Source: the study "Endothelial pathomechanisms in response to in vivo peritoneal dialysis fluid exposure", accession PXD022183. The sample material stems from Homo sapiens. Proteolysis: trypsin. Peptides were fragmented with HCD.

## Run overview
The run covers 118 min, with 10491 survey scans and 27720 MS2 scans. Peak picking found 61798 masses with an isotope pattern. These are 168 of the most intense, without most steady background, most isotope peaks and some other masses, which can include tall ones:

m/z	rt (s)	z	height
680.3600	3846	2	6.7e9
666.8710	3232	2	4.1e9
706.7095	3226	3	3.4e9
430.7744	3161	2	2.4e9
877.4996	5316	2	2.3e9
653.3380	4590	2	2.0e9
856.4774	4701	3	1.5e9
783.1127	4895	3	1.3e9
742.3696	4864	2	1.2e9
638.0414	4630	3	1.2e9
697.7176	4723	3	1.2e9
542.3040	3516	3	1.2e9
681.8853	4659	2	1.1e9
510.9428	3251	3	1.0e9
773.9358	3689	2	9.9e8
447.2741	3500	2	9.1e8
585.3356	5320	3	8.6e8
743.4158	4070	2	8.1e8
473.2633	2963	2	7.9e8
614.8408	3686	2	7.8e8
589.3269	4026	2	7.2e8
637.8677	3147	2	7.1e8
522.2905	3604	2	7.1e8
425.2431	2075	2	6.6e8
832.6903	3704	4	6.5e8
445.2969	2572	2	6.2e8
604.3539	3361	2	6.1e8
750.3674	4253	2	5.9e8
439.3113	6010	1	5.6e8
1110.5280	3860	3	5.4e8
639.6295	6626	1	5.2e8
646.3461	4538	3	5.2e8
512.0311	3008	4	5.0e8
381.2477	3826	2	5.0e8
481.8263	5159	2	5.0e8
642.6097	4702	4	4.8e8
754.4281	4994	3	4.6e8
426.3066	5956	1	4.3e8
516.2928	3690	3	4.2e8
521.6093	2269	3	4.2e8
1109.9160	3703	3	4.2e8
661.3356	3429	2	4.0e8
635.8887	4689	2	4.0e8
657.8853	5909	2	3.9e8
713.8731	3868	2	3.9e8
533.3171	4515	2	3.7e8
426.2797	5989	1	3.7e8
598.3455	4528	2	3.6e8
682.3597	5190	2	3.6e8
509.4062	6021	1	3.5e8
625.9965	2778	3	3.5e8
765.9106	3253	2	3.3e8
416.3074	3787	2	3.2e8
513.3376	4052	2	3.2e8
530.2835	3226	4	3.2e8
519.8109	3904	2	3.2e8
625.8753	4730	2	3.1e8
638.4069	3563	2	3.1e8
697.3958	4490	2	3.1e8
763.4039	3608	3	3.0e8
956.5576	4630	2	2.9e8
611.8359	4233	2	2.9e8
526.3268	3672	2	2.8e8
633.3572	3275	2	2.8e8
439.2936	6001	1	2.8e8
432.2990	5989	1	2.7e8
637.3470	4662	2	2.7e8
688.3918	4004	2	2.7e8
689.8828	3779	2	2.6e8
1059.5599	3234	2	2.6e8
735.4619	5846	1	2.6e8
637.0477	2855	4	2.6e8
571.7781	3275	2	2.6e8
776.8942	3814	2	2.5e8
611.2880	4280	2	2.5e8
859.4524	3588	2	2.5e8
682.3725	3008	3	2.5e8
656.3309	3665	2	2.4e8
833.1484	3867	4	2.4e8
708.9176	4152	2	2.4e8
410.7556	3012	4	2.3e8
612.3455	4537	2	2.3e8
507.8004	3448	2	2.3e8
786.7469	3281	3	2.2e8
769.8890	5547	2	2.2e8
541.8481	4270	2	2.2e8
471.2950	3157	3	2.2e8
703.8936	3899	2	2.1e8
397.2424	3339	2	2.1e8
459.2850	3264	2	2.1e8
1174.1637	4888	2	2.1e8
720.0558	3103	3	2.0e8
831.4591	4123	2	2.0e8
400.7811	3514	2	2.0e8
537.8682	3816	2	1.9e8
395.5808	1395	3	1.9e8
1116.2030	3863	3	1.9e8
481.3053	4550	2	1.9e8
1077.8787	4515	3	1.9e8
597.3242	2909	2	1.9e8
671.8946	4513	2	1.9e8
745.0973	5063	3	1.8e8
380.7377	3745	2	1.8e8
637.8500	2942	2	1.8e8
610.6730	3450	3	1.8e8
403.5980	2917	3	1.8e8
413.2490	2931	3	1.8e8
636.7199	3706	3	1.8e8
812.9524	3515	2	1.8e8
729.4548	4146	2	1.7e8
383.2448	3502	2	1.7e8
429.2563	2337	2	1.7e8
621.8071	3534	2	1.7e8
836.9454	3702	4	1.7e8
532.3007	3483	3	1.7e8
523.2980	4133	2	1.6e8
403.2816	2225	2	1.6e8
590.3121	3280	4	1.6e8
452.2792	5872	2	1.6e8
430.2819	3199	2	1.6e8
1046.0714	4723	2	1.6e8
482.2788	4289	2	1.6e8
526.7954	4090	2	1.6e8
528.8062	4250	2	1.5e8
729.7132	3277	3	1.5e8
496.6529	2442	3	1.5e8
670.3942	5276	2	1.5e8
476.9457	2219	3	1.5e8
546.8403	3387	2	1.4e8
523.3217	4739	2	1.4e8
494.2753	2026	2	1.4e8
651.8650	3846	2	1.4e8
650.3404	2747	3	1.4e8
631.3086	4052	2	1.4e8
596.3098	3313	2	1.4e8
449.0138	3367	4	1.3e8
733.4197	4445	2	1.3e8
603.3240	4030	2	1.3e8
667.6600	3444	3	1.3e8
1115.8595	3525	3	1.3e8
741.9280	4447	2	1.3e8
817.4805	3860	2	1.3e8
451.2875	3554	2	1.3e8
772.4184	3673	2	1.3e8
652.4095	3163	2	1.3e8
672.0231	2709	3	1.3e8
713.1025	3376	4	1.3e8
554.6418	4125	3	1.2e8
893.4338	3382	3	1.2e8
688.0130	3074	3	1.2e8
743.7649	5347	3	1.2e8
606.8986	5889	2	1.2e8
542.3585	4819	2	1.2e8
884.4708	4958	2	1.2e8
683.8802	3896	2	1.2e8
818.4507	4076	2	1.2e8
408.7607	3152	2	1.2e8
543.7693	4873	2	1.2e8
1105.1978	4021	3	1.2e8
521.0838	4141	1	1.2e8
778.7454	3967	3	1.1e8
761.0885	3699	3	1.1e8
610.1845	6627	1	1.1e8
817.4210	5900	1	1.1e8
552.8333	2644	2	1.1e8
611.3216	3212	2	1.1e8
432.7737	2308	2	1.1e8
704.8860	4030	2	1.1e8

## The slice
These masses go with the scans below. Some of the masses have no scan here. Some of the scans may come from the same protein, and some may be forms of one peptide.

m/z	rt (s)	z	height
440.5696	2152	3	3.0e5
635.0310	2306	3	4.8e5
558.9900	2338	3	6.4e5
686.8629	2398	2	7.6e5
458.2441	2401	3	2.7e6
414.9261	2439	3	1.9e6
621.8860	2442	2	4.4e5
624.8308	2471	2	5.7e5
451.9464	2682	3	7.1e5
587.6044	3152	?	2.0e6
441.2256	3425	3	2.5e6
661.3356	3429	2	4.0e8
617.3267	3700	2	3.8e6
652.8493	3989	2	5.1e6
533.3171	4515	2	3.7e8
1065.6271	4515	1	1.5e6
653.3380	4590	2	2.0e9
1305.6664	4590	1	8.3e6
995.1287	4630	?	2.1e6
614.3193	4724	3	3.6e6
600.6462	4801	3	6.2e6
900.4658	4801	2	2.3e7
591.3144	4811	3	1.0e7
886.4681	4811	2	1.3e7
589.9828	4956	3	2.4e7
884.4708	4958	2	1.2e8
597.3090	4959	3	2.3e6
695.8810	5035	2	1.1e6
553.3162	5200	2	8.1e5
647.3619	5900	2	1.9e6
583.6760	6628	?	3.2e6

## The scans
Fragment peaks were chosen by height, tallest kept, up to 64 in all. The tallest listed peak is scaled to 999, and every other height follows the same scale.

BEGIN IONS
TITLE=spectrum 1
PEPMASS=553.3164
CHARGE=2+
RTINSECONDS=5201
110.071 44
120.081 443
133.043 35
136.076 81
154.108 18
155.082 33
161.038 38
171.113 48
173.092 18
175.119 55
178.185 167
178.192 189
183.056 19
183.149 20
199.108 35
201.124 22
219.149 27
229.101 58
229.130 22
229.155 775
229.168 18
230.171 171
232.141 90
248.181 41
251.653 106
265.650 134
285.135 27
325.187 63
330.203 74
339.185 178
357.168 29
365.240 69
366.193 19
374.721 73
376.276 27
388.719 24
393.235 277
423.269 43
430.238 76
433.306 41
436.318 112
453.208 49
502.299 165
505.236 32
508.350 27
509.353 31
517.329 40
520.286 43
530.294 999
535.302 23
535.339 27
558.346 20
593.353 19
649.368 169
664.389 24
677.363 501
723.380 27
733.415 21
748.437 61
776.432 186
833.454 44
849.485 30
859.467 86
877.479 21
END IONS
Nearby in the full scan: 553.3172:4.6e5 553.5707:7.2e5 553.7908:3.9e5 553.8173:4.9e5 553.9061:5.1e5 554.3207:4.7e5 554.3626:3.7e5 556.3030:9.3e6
Best hit: [+229.1629]-YHFVTPL, 85%
From: Inter-alpha-trypsin inhibitor heavy chain H3 (ITIH3, Q06033)
Labelled peaks:
  229.16 y2
  330.20 y3
  393.24 b1
  530.29 b2
  677.36 b3
  776.43 b4
  388.72 b4++
  877.48 b5
  859.47 b5-H2O
  430.24 b5-H2O++
  365.24 a1
  502.30 a2
  649.37 a3
  748.44 a4
  849.49 a5
  171.11 internal TP-CO
  199.11 internal TP
  201.12 internal VT
  285.14 internal HF
  110.07 imm H
  120.08 imm F
  136.08 imm Y
  230.17 intact tag

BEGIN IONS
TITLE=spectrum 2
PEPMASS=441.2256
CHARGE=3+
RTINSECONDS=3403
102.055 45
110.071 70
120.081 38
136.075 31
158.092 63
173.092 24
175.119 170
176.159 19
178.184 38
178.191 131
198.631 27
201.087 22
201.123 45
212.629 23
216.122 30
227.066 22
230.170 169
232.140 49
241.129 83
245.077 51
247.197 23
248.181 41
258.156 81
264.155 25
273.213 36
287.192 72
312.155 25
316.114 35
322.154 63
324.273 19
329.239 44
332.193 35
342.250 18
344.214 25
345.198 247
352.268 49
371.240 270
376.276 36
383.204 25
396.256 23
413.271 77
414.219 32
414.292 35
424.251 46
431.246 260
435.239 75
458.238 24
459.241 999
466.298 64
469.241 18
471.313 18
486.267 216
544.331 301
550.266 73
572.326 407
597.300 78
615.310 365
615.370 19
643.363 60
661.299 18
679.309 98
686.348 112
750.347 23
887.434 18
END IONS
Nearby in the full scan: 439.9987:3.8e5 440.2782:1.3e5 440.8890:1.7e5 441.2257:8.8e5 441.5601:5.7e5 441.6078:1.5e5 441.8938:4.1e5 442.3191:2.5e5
Best hit: [+229.1629]-DNLAEDIM[+15.9949]R, 99%
From: Vimentin (VIM, P08670)
Labelled peaks:
  175.12 y1
  322.15 y2
  435.24 y3
  550.27 y4
  679.31 y5
  750.35 y6
  345.20 b1
  459.24 b2
  572.33 b3
  643.36 b4
  887.43 b6
  158.09 y1-NH3
  258.16 y2-CH4SO
  371.24 y3-CH4SO
  486.27 y4-CH4SO
  615.31 y5-CH4SO
  661.30 y5-H2O
  686.35 y6-CH4SO
  431.25 a2
  544.33 a3
  615.37 a4
  173.09 internal AE-CO
  201.09 internal AE
  227.07 internal ED-H2O
  245.08 internal ED
  316.11 internal AED
  102.06 imm E
  230.17 intact tag

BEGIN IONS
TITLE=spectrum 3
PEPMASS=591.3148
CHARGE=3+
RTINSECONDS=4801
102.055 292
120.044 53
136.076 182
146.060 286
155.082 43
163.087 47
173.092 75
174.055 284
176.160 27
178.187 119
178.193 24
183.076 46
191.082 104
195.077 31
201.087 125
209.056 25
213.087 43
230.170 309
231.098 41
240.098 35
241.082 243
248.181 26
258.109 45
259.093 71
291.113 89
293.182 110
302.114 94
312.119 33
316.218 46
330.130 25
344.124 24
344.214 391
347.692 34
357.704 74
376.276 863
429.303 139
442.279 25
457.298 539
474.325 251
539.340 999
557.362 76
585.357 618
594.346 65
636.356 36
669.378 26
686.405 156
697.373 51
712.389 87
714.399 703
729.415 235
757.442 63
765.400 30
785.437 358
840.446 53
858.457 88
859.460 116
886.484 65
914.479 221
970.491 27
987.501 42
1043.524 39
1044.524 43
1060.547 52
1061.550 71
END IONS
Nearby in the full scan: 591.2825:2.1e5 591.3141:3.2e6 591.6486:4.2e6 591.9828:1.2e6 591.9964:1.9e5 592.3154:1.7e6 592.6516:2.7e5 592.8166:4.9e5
Best hit: [+229.1629]-NLQEAEEW[+3.9949]YK[+229.1629], 90%
From: Vimentin (VIM, P08670) (or a close relative)
Labelled peaks:
  376.28 y1
  539.34 y2
  729.42 y3
  858.46 y4
  987.50 y5
  344.21 b1
  457.30 b2
  585.36 b3
  714.40 b4
  785.44 b5
  914.48 b6
  1043.52 b7
  712.39 y3-NH3
  840.45 y4-H2O
  697.37 b4-NH3
  316.22 a1
  429.30 a2
  557.36 a3
  686.41 a4
  757.44 a5
  886.48 a6
  173.09 internal EA-CO
  183.08 internal EA-H2O
  201.09 internal EA
  231.10 internal EE-CO
  240.10 internal QE-H2O
  241.08 internal EE-H2O
  258.11 internal QE
  259.09 internal EE
  312.12 internal EAE-H2O
  330.13 internal EAE
  102.06 imm E
  136.08 imm Y
  230.17 intact tag
  1044.52 b7 isotope

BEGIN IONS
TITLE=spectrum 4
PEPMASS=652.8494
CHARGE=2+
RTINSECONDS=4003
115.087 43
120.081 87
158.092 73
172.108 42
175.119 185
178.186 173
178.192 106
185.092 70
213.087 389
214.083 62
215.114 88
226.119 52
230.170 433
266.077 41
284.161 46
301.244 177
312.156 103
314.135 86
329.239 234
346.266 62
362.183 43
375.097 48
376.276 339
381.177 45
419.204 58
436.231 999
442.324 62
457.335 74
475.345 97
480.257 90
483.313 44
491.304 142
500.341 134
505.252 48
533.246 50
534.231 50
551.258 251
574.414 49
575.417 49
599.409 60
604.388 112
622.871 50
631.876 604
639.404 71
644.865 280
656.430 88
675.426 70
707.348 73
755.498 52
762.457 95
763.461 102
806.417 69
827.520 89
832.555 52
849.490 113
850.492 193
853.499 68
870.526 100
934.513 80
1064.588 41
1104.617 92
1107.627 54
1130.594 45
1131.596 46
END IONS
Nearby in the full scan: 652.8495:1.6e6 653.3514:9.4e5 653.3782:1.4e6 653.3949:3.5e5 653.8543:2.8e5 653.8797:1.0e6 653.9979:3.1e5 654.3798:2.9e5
Best hit: no peptide assigned

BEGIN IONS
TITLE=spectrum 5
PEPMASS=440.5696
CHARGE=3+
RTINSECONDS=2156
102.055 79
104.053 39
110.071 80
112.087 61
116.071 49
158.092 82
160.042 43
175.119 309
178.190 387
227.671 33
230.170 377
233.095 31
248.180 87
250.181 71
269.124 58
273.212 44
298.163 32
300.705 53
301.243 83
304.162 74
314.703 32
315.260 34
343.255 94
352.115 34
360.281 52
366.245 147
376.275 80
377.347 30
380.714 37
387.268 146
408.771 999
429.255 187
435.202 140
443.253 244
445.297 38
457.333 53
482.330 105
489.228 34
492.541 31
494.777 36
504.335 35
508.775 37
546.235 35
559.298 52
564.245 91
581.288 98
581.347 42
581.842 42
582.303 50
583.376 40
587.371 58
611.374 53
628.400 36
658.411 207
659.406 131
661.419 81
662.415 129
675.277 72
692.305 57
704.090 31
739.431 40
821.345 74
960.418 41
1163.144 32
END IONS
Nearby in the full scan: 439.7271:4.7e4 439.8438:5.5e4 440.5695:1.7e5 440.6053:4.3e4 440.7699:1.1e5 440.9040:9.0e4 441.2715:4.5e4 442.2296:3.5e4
Best hit: [+229.1629]-LREQEMER, 99%
From: Pleckstrin homology-like domain family B member 1 (PHLDB1, Q86UU1) (or a close relative)
Labelled peaks:
  175.12 y1
  304.16 y2
  435.20 y3
  564.25 y4
  692.31 y5
  821.35 y6
  489.23 y7++
  343.26 b1
  250.18 b2++
  628.40 b3
  314.70 b3++
  443.25 b5++
  508.78 b6++
  158.09 y1-NH3
  546.24 y4-H2O
  675.28 y5-NH3
  960.42 y7-NH3
  482.33 b2-NH3
  611.37 b3-NH3
  739.43 b4-NH3
  315.26 a1
  102.06 imm E
  104.05 imm M
  112.09 imm R-NH3
  230.17 intact tag

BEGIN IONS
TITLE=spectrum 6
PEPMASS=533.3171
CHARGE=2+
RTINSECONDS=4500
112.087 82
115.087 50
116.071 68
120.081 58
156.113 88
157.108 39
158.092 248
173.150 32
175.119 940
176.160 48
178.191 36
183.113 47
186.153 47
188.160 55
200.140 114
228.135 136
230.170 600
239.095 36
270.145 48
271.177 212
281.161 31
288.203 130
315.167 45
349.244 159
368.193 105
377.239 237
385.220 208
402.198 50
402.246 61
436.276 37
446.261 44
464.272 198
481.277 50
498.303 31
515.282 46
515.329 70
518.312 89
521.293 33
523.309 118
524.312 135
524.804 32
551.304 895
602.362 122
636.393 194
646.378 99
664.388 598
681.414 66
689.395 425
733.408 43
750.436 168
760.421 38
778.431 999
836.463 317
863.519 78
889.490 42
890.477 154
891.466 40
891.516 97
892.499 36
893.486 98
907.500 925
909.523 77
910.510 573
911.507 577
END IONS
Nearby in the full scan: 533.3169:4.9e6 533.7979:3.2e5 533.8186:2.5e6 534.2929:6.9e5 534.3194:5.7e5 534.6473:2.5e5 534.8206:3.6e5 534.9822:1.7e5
Best hit: [+229.1629]-FSSLNLR, 99%
From: Vimentin (VIM, P08670)
Labelled peaks:
  175.12 y1
  288.20 y2
  402.25 y3
  515.33 y4
  602.36 y5
  689.40 y6
  377.24 b1
  464.27 b2
  551.30 b3
  664.39 b4
  778.43 b5
  891.52 b6
  157.11 y1-H2O
  158.09 y1-NH3
  271.18 y2-NH3
  385.22 y3-NH3
  498.30 y4-NH3
  446.26 b2-H2O
  646.38 b4-H2O
  760.42 b5-H2O
  349.24 a1
  436.28 a2
  523.31 a3
  636.39 a4
  750.44 a5
  863.52 a6
  524.31 parent-H2O++
  524.80 parent-NH3++
  200.14 internal LN-CO
  228.14 internal LN
  315.17 internal SLN
  402.20 internal SSLN
  112.09 imm R-NH3
  120.08 imm F
  230.17 intact tag

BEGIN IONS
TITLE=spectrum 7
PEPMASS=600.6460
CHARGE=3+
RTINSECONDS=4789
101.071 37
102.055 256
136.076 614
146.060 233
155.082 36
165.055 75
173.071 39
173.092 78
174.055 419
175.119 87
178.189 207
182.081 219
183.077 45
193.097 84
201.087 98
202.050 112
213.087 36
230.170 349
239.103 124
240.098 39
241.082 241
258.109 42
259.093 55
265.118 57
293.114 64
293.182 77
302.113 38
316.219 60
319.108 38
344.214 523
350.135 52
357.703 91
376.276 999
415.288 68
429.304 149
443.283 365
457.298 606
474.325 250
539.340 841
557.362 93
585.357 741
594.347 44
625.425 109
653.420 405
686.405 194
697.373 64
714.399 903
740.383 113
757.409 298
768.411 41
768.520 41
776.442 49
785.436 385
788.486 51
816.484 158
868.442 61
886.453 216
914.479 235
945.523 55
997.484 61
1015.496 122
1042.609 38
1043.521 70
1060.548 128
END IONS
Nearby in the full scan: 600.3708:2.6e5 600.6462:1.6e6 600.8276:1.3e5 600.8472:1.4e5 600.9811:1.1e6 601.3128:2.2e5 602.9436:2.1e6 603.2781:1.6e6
Compared with scan 3, the neutral mass is about 27.99 Da heavier. Recurring here: scan 3's b2, b3, b4, b5, b6, b7, y1 and y2. Moved by the same mass: scan 3's y3 to 757.41, y4 to 886.45, y5 to 1015.50.
Best hit: [+229.1629]-NLQEAEEW[+31.9898]YK[+229.1629], 90%
From: Vimentin (VIM, P08670) (or a close relative)
Labelled peaks:
  376.28 y1
  539.34 y2
  757.41 y3
  886.45 y4
  1015.50 y5
  344.21 b1
  457.30 b2
  585.36 b3
  714.40 b4
  785.44 b5
  914.48 b6
  1043.52 b7
  740.38 y3-NH3
  868.44 y4-H2O
  997.48 y5-H2O
  697.37 b4-NH3
  768.41 b5-NH3
  316.22 a1
  429.30 a2
  557.36 a3
  686.41 a4
  173.09 internal EA-CO
  183.08 internal EA-H2O
  201.09 internal EA
  240.10 internal QE-H2O
  241.08 internal EE-H2O
  258.11 internal QE
  259.09 internal EE
  101.07 imm Q
  102.06 imm E
  136.08 imm Y
  230.17 intact tag

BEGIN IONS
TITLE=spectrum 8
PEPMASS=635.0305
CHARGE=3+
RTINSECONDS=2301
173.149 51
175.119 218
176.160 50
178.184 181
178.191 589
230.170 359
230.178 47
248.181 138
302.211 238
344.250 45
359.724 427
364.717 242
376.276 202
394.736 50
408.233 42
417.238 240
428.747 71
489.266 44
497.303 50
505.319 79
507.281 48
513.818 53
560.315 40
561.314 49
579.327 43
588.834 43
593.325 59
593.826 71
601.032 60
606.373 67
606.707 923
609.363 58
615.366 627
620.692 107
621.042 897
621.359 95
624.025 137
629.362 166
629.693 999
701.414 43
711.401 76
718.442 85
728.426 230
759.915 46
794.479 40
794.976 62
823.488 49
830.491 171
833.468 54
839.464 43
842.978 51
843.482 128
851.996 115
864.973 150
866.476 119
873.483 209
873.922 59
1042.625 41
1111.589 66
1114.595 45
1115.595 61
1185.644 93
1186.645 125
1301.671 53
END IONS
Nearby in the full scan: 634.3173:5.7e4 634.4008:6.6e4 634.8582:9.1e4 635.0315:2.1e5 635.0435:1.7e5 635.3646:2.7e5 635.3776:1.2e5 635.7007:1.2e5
Best hit: [+229.1629]-RQVDQLTN[+0.9840]DK[+229.1629]AR, 99%
From: Vimentin (VIM, P08670)
Labelled peaks:
  175.12 y1
  302.21 y3++
  718.44 y4
  359.72 y4++
  833.47 y5
  417.24 y5++
  728.43 b4
  364.72 b4++
  428.75 b5++
  1185.64 b8
  593.33 b8++
  701.41 y4-NH3
  408.23 y5-H2O++
  579.33 y8-H2O++
  497.30 b2-NH3
  711.40 b4-NH3
  839.46 b5-NH3
  629.36 parent-NH3+++
  230.17 intact tag
  593.83 b8++ isotope
  1186.65 b8 isotope

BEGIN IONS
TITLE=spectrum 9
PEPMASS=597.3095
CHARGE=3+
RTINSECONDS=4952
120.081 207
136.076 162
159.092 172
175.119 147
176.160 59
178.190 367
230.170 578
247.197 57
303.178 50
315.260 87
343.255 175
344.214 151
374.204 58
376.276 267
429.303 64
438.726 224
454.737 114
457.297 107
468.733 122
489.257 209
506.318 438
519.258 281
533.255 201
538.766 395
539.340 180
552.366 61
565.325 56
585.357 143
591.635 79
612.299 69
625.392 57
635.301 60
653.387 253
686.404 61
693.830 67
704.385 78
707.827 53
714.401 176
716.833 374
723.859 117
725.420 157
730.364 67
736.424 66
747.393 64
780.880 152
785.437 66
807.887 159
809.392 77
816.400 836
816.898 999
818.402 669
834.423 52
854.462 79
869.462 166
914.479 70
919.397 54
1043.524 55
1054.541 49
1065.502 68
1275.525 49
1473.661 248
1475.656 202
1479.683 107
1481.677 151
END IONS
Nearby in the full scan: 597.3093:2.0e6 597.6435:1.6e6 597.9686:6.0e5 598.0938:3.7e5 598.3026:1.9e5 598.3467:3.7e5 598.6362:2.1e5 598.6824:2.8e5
Best hit: no peptide assigned

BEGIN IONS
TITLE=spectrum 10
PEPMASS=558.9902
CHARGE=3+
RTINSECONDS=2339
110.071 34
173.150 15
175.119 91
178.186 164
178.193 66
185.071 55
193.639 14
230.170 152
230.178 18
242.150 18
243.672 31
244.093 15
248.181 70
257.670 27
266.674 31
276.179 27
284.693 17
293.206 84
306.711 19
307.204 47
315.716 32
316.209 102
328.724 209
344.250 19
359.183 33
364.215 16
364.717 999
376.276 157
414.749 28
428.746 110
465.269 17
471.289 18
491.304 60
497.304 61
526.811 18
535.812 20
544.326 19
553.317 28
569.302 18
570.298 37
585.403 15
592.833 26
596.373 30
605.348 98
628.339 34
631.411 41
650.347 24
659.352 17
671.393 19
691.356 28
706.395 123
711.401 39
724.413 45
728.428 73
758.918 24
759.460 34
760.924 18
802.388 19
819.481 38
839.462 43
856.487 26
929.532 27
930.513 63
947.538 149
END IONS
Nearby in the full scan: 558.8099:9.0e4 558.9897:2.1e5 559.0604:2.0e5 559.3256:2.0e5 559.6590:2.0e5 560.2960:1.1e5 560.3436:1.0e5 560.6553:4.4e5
Against scan 8, the neutral mass is about 228.12 Da lighter. Recurring here: that scan's b4, b4++ and b5++. Moved by the same mass: scan 8's y5 to 605.35 (y3 here).
Best hit: [+229.1629]-RQVDQLTNDK[+229.1629], 99%
From: Vimentin (VIM, P08670)
Labelled peaks:
  376.28 y1
  491.30 y2
  605.35 y3
  706.40 y4
  819.48 y5
  947.54 y6
  193.64 b1++
  257.67 b2++
  307.20 b3++
  728.43 b4
  364.72 b4++
  856.49 b5
  428.75 b5++
  535.81 b7++
  592.83 b8++
  650.35 b9++
  929.53 y6-H2O
  930.51 y6-NH3
  465.27 y6-H2O++
  497.30 b2-NH3
  596.37 b3-NH3
  711.40 b4-NH3
  839.46 b5-NH3
  526.81 b7-H2O++
  585.40 a3
  553.32 parent-NH3+++
  242.15 internal QL
  244.09 internal DQ
  230.17 intact tag

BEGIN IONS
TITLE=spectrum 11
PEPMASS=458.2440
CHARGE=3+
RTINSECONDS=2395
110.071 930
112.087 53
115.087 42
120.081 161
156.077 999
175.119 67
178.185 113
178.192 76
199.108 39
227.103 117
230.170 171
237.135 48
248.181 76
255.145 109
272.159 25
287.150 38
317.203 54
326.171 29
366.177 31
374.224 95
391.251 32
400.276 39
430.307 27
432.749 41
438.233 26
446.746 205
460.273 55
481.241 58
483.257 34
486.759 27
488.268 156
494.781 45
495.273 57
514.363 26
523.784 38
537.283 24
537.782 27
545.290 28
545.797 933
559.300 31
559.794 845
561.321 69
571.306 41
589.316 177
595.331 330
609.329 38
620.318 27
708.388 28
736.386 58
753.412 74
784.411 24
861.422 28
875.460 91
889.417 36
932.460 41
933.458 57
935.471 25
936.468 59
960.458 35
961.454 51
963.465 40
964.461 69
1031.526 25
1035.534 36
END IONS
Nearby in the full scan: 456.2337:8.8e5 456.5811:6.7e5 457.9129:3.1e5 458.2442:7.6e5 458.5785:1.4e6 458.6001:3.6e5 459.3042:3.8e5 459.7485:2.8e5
Best hit: [+229.1629]-SGNTFRPEVH, 99%
From: Immunoglobulin alpha-2 heavy chain (P0DOX2) (or a close relative)
Labelled peaks:
  156.08 y1
  255.15 y2
  481.24 y4
  784.41 y6
  317.20 b1
  374.22 b2
  488.27 b3
  589.32 b4
  736.39 b5
  446.75 b6++
  495.27 b7++
  559.79 b8++
  609.33 b9++
  237.14 y2-H2O
  366.18 y3-H2O
  620.32 y5-NH3
  571.31 b4-H2O
  875.46 b6-NH3
  438.23 b6-NH3++
  486.76 b7-NH3++
  460.27 a3
  561.32 a4
  708.39 a5
  199.11 internal PE-CO
  227.10 internal PE
  326.17 internal PEV
  110.07 imm H
  112.09 imm R-NH3
  120.08 imm F
  230.17 intact tag

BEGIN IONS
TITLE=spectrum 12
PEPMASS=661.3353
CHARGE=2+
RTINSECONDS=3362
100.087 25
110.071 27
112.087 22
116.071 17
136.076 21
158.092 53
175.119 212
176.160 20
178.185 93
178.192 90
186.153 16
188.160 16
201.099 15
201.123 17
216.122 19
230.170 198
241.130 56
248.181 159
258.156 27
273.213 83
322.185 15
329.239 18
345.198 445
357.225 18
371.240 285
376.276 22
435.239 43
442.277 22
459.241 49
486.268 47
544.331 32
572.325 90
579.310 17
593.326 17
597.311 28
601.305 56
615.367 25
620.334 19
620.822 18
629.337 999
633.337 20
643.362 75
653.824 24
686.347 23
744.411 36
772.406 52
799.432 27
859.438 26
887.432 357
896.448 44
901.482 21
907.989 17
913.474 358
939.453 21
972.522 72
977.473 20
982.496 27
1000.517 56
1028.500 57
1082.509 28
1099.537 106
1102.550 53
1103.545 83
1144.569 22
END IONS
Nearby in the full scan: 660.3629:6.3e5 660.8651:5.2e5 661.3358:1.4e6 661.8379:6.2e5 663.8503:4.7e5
The same neutral mass as scan 2, in a different charge state. The peaks in common include scan 2's b1, b2, b3, b4, b6, y1 and y3.
Best hit: [+229.1629]-DNLAEDIM[+15.9949]R, 99%
From: Vimentin (VIM, P08670)
Labelled peaks:
  175.12 y1
  435.24 y3
  977.47 y8
  345.20 b1
  459.24 b2
  572.33 b3
  643.36 b4
  772.41 b5
  887.43 b6
  1000.52 b7
  158.09 y1-NH3
  258.16 y2-CH4SO
  371.24 y3-CH4SO
  486.27 y4-CH4SO
  686.35 y6-CH4SO
  799.43 y7-CH4SO
  913.47 y8-CH4SO
  544.33 a3
  615.37 a4
  744.41 a5
  859.44 a6
  972.52 a7
  629.34 parent-CH4SO++
  112.09 imm R-NH3
  230.17 intact tag

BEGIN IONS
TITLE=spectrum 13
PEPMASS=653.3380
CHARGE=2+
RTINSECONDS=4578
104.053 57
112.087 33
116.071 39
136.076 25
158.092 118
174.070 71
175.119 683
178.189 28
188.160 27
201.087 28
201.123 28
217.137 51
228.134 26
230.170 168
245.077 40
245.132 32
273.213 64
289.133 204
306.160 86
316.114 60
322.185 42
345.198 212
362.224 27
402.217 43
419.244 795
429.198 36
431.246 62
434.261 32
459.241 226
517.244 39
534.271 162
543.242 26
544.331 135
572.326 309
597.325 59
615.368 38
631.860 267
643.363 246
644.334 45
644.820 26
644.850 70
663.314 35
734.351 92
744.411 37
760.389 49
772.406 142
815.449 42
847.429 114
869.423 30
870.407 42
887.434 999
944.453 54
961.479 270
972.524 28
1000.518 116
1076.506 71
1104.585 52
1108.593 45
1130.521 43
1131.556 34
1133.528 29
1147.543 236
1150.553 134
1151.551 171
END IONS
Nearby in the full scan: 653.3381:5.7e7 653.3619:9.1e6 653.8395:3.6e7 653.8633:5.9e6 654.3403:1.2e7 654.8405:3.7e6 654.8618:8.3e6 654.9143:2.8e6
Against scan 2, the neutral mass is about 15.99 Da lighter. Shared peaks include that scan's b1, b2, b3, b4, b6 and y1. Moved by the same mass: scan 2's y2 to 306.16, y3 to 419.24, y4 to 534.27, y5 to 663.31, y6 to 734.35.
Best hit: [+229.1629]-DNLAEDIMR, 99%
From: Vimentin (VIM, P08670)
Labelled peaks:
  175.12 y1
  306.16 y2
  419.24 y3
  534.27 y4
  663.31 y5
  734.35 y6
  847.43 y7
  961.48 y8
  345.20 b1
  459.24 b2
  572.33 b3
  643.36 b4
  772.41 b5
  887.43 b6
  1000.52 b7
  1131.56 b8
  158.09 y1-NH3
  289.13 y2-NH3
  402.22 y3-NH3
  517.24 y4-NH3
  944.45 y8-NH3
  869.42 b6-H2O
  870.41 b6-NH3
  431.25 a2
  544.33 a3
  615.37 a4
  744.41 a5
  972.52 a7
  644.33 parent-H2O++
  644.82 parent-NH3++
  201.09 internal AE
  217.14 internal IM-CO
  228.13 internal NL
  245.08 internal ED
  245.13 internal IM
  316.11 internal AED
  429.20 internal LAED
  104.05 imm M
  112.09 imm R-NH3
  230.17 intact tag

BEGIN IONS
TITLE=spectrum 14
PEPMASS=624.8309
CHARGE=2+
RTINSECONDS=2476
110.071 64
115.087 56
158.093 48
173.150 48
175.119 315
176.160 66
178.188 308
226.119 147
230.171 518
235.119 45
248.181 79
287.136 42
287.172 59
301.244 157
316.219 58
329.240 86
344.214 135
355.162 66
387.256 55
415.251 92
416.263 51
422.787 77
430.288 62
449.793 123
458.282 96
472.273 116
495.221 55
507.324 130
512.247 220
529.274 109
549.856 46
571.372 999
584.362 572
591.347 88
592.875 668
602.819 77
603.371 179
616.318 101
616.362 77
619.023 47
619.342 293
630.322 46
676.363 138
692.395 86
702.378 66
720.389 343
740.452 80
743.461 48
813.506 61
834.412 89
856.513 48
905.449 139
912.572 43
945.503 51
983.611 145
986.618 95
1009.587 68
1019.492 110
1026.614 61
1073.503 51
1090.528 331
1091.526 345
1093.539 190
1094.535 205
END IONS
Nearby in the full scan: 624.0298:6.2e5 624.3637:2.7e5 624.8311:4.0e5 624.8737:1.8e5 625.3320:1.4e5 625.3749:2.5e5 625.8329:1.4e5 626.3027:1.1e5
Best hit: [+229.1629]-NAGFTPQER, 99%
From: DNA repair nuclease/redox regulator APEX1 (APEX1, P27695)
Labelled peaks:
  175.12 y1
  529.27 y4
  630.32 y5
  834.41 y7
  905.45 y8
  344.21 b1
  415.25 b2
  472.27 b3
  619.34 b4
  720.39 b5
  945.50 b7
  158.09 y1-NH3
  287.14 y2-NH3
  512.25 y4-NH3
  702.38 b5-H2O
  316.22 a1
  387.26 a2
  591.35 a4
  692.40 a5
  616.32 parent-NH3++
  355.16 internal PQE
  230.17 intact tag

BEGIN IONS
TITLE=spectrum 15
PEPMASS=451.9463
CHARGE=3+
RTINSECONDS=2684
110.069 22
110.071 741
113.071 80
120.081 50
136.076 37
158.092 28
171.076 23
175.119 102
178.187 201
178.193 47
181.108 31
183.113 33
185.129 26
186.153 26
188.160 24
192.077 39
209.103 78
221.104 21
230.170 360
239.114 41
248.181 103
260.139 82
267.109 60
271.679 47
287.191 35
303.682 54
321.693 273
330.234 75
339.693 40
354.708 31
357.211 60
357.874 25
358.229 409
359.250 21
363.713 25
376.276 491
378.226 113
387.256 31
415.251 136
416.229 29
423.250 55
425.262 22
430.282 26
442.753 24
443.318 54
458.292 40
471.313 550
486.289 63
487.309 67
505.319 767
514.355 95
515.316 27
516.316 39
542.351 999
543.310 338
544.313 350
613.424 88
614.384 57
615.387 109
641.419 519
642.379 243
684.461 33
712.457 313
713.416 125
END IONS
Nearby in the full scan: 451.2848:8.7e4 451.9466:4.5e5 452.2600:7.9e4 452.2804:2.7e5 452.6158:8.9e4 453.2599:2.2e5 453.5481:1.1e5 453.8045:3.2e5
Best hit: [+229.1629]-QLAVAHEK[+229.1629], 99%
From: Electron transfer flavoprotein-ubiquinone oxidoreductase, mitochondrial (ETFDH, Q16134)
Labelled peaks:
  376.28 y1
  505.32 y2
  642.38 y3
  321.69 y3++
  713.42 y4
  357.21 y4++
  358.23 b1
  471.31 b2
  542.35 b3
  641.42 b4
  712.46 b5
  425.26 b6++
  359.25 y1-NH3
  487.31 y2-H2O
  330.23 a1
  443.32 a2
  514.36 a3
  613.42 a4
  684.46 a5
  181.11 internal AH-CO
  185.13 internal LA
  209.10 internal AH
  239.11 internal HE-CO
  267.11 internal HE
  110.07 imm H
  230.17 intact tag

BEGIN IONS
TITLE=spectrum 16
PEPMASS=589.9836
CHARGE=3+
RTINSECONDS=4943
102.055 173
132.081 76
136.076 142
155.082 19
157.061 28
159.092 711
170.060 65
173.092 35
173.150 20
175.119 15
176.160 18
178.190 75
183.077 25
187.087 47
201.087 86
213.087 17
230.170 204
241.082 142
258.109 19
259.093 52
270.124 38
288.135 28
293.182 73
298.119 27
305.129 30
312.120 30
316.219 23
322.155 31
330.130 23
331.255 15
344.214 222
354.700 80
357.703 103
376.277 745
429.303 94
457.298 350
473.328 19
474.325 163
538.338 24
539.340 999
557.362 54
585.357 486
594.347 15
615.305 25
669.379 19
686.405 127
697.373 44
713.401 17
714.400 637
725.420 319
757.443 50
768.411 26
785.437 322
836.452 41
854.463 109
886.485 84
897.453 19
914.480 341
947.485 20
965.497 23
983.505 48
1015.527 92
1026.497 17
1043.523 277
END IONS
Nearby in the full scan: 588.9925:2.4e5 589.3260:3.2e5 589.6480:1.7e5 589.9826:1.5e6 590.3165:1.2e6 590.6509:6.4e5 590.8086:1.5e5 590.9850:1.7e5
Relative to scan 3, this peptide measures about 3.99 Da lighter. The peaks in common include scan 3's b2, b3, b4, b5, b6, b7, y1 and y2. Moved by the same mass: that scan's y3 to 725.42, y4 to 854.46, y5 to 983.51.
Best hit: [+229.1629]-NLQEAEEWYK[+229.1629], 99%
From: Vimentin (VIM, P08670) (or a close relative)
Labelled peaks:
  376.28 y1
  539.34 y2
  725.42 y3
  854.46 y4
  983.51 y5
  344.21 b1
  457.30 b2
  585.36 b3
  714.40 b4
  785.44 b5
  914.48 b6
  1043.52 b7
  354.70 y3-NH3++
  836.45 y4-H2O
  965.50 y5-H2O
  697.37 b4-NH3
  768.41 b5-NH3
  897.45 b6-NH3
  1026.50 b7-NH3
  316.22 a1
  429.30 a2
  557.36 a3
  686.41 a4
  757.44 a5
  886.49 a6
  1015.53 a7
  173.09 internal EA-CO
  183.08 internal EA-H2O
  201.09 internal EA
  241.08 internal EE-H2O
  258.11 internal QE
  259.09 internal EE
  312.12 internal EAE-H2O
  330.13 internal EAE
  102.06 imm E
  136.08 imm Y
  159.09 imm W
  230.17 intact tag

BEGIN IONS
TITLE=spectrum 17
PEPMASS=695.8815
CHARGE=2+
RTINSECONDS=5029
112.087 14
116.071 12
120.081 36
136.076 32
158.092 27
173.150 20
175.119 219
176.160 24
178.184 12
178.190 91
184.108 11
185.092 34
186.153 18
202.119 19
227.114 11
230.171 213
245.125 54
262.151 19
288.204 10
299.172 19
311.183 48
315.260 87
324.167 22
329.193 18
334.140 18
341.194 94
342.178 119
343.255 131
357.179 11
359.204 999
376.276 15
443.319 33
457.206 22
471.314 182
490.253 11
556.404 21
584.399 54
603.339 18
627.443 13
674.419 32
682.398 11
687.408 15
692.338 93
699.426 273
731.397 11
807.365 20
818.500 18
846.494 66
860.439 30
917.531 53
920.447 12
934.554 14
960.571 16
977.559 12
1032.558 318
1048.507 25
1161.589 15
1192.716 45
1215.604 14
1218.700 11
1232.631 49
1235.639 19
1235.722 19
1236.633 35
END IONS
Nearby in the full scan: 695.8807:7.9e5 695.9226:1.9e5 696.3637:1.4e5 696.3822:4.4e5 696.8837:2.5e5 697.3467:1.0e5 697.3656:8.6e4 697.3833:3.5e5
Best hit: [+229.1629]-LQIDFADPSR, 99%
From: Guanine nucleotide-binding protein G(i) subunit alpha-2 (GNAI2, P04899)
Labelled peaks:
  175.12 y1
  262.15 y2
  359.20 y3
  692.34 y6
  807.37 y7
  920.45 y8
  1048.51 y9
  343.26 b1
  471.31 b2
  584.40 b3
  699.43 b4
  846.49 b5
  917.53 b6
  1032.56 b7
  158.09 y1-NH3
  245.13 y2-NH3
  341.19 y3-H2O
  342.18 y3-NH3
  457.21 y4-NH3
  682.40 b4-NH3
  315.26 a1
  443.32 a2
  556.40 a3
  818.50 a5
  185.09 internal PS
  334.14 internal DFA
  357.18 internal QID
  112.09 imm R-NH3
  120.08 imm F
  230.17 intact tag

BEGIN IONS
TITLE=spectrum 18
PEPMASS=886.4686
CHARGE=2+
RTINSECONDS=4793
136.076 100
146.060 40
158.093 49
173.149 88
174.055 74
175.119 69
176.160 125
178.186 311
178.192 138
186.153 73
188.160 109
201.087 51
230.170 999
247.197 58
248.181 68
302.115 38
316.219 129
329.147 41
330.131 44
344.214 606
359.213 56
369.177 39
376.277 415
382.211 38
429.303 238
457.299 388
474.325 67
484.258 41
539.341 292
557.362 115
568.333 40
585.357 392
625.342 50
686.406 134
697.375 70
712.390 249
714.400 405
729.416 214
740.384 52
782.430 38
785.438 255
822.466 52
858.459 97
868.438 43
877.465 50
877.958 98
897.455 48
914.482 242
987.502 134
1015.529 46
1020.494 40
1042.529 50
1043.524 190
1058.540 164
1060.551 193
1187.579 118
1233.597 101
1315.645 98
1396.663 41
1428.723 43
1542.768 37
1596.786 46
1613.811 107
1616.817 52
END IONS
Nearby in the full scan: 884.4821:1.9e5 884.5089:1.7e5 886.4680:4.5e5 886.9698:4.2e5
Same neutral mass as scan 3, in a different charge state and at about the same time. Shared peaks include that scan's b5, b6, b7, y1, y2, y3, y4 and y5.
Best hit: [+229.1629]-NLQEAEEW[+3.9949]YK[+229.1629], 90%
From: Vimentin (VIM, P08670) (or a close relative)
Labelled peaks:
  376.28 y1
  539.34 y2
  729.42 y3
  858.46 y4
  987.50 y5
  1058.54 y6
  1187.58 y7
  1315.65 y8
  1428.72 y9
  344.21 b1
  457.30 b2
  585.36 b3
  714.40 b4
  785.44 b5
  914.48 b6
  1043.52 b7
  1233.60 b8
  1396.66 b9
  712.39 y3-NH3
  568.33 b3-NH3
  697.38 b4-NH3
  897.46 b6-NH3
  316.22 a1
  429.30 a2
  557.36 a3
  686.41 a4
  1015.53 a7
  877.47 parent-H2O++
  877.96 parent-NH3++
  201.09 internal EA
  329.15 internal QEA
  330.13 internal EAE
  136.08 imm Y
  230.17 intact tag

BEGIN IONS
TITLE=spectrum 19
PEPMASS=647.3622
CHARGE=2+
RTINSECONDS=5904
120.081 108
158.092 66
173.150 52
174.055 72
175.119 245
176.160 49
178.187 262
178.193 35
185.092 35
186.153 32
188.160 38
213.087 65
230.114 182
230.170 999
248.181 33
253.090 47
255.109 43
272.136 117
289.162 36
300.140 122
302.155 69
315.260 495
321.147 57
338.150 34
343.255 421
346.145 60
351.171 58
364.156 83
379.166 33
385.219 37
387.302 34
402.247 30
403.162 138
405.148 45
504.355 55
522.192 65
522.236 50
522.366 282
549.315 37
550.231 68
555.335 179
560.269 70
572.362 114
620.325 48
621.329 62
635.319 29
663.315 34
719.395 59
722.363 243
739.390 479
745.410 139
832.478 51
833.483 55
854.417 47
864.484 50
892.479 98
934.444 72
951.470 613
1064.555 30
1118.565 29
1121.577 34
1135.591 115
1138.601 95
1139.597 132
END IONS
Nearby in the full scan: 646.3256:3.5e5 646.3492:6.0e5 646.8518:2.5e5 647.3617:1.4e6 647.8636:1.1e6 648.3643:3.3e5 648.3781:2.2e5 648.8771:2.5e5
Best hit: [+229.1629]-IPDW[+3.9949]FLNR, 90%
From: Small ribosomal subunit protein uS13 (RPS18, P62269)
Labelled peaks:
  175.12 y1
  289.16 y2
  402.25 y3
  549.32 y4
  739.39 y5
  854.42 y6
  951.47 y7
  343.26 b1
  555.34 b3
  745.41 b4
  892.48 b5
  158.09 y1-NH3
  272.14 y2-NH3
  385.22 y3-NH3
  722.36 y5-NH3
  934.44 y7-NH3
  315.26 a1
  864.48 a5
  185.09 internal PD-CO
  213.09 internal PD
  338.15 internal W[+3.9949]F
  403.16 internal PDW[+3.9949]
  550.23 internal PDW[+3.9949]F
  663.32 internal PDW[+3.9949]FL
  120.08 imm F
  230.17 intact tag

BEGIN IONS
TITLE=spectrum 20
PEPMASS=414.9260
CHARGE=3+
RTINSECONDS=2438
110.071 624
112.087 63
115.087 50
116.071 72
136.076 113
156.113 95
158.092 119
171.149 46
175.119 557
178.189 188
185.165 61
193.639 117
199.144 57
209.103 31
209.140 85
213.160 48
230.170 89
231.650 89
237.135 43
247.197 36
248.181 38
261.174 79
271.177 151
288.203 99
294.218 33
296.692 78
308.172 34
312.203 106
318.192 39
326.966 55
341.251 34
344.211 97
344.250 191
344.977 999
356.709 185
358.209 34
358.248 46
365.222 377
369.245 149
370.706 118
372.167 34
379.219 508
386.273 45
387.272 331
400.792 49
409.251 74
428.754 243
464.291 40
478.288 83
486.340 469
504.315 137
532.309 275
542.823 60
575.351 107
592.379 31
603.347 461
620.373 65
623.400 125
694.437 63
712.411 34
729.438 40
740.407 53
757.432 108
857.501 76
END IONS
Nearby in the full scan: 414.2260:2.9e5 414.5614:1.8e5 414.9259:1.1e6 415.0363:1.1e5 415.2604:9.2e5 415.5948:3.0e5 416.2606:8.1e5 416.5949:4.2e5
Best hit: [+229.1629]-RYAHVVLR, 99%
From: Small ribosomal subunit protein uS13 (RPS18, P62269)
Labelled peaks:
  175.12 y1
  288.20 y2
  387.27 y3
  486.34 y4
  623.40 y5
  312.20 y5++
  694.44 y6
  857.50 y7
  386.27 b1
  193.64 b1++
  620.37 b3
  757.43 b4
  379.22 b4++
  428.75 b5++
  478.29 b6++
  158.09 y1-NH3
  271.18 y2-NH3
  532.31 b2-NH3
  603.35 b3-NH3
  740.41 b4-NH3
  370.71 b4-NH3++
  592.38 a3
  729.44 a4
  409.25 parent-NH3+++
  171.15 internal VV-CO
  185.17 internal VL-CO
  199.14 internal VV
  209.10 internal AH
  209.14 internal HV-CO
  213.16 internal VL
  237.14 internal HV
  308.17 internal AHV
  372.17 internal YAH
  110.07 imm H
  112.09 imm R-NH3
  136.08 imm Y
  230.17 intact tag

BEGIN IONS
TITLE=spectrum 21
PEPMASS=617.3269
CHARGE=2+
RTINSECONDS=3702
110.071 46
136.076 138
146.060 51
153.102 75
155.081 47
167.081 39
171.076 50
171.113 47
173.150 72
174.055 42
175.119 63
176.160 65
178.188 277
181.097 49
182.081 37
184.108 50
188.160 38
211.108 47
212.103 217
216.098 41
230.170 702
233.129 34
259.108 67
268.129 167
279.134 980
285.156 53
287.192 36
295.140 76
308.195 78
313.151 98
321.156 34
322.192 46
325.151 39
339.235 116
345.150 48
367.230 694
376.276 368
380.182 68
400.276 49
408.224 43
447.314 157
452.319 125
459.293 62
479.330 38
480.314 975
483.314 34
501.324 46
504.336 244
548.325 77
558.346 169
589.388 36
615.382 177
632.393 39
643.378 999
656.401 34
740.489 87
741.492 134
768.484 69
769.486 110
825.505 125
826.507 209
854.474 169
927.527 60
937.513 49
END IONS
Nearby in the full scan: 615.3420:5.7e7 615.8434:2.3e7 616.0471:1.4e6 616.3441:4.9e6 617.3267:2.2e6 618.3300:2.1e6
Best hit: [+229.1629]-HLYPNTPY, 98%
From: DNA repair nuclease/redox regulator APEX1 (APEX1, P27695)
Labelled peaks:
  182.08 y1
  279.13 y2
  380.18 y3
  367.23 b1
  480.31 b2
  643.38 b3
  854.47 b5
  937.51 b6-H2O
  339.24 a1
  452.32 a2
  615.38 a3
  184.11 internal PN-CO
  212.10 internal PN
  216.10 internal NT
  295.14 internal PNT-H2O
  313.15 internal PNT
  110.07 imm H
  136.08 imm Y
  230.17 intact tag

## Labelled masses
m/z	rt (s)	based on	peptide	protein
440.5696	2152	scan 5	[+229.1629]-LREQEMER	PHLDB1 (or a close relative)
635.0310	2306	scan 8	[+229.1629]-RQVDQLTN[+0.9840]DK[+229.1629]AR	VIM
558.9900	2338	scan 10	[+229.1629]-RQVDQLTNDK[+229.1629]	VIM
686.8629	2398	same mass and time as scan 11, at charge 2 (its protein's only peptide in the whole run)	[+229.1629]-SGNTFRPEVH	Immunoglobulin alpha-2 heavy chain (P0DOX2) (or a close relative) (rests on one peptide)
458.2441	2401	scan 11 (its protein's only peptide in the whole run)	[+229.1629]-SGNTFRPEVH	Immunoglobulin alpha-2 heavy chain (P0DOX2) (or a close relative) (rests on one peptide)
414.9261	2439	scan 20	[+229.1629]-RYAHVVLR	RPS18
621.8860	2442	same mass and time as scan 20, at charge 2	[+229.1629]-RYAHVVLR	RPS18
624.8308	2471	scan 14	[+229.1629]-NAGFTPQER	APEX1
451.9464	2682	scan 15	[+229.1629]-QLAVAHEK[+229.1629]	ETFDH
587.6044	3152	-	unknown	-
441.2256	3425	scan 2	[+229.1629]-DNLAEDIM[+15.9949]R	VIM
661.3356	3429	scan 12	[+229.1629]-DNLAEDIM[+15.9949]R	VIM
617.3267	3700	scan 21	[+229.1629]-HLYPNTPY	APEX1
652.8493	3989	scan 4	unknown	-
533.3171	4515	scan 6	[+229.1629]-FSSLNLR	VIM
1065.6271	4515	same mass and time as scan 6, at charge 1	[+229.1629]-FSSLNLR	VIM
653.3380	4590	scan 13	[+229.1629]-DNLAEDIMR	VIM
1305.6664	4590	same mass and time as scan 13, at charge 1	[+229.1629]-DNLAEDIMR	VIM
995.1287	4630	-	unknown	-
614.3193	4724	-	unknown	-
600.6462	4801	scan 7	[+229.1629]-NLQEAEEW[+31.9898]YK[+229.1629]	VIM (or a close relative)
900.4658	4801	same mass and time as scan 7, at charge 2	[+229.1629]-NLQEAEEW[+31.9898]YK[+229.1629]	VIM (or a close relative)
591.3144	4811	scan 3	[+229.1629]-NLQEAEEW[+3.9949]YK[+229.1629]	VIM (or a close relative)
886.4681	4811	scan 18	[+229.1629]-NLQEAEEW[+3.9949]YK[+229.1629]	VIM (or a close relative)
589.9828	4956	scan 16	[+229.1629]-NLQEAEEWYK[+229.1629]	VIM (or a close relative)
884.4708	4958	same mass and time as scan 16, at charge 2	[+229.1629]-NLQEAEEWYK[+229.1629]	VIM (or a close relative)
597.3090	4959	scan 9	unknown	-
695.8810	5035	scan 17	[+229.1629]-LQIDFADPSR	GNAI2
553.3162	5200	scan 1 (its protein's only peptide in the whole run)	[+229.1629]-YHFVTPL	ITIH3 (rests on one peptide)
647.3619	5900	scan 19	[+229.1629]-IPDW[+3.9949]FLNR	RPS18
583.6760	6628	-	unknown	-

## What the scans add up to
- Scans 2, 3, 6, 7, 8, 10, 12, 13, 16 and 18: 5 peptides of Vimentin (VIM, P08670). These scans cover residues 159-170, 176-184, 283-292 and 418-424 of its 466 residues. 1 of the peptides could also come from a close relative.
- Scans 14 and 21: 2 peptides of DNA repair nuclease/redox regulator APEX1 (APEX1, P27695). These scans cover residues 229-237 and 255-262 of its 318 residues.
- Scans 19 and 20: 2 peptides of Small ribosomal subunit protein uS13 (RPS18, P62269). These scans cover residues 39-46 and 79-86 of its 152 residues.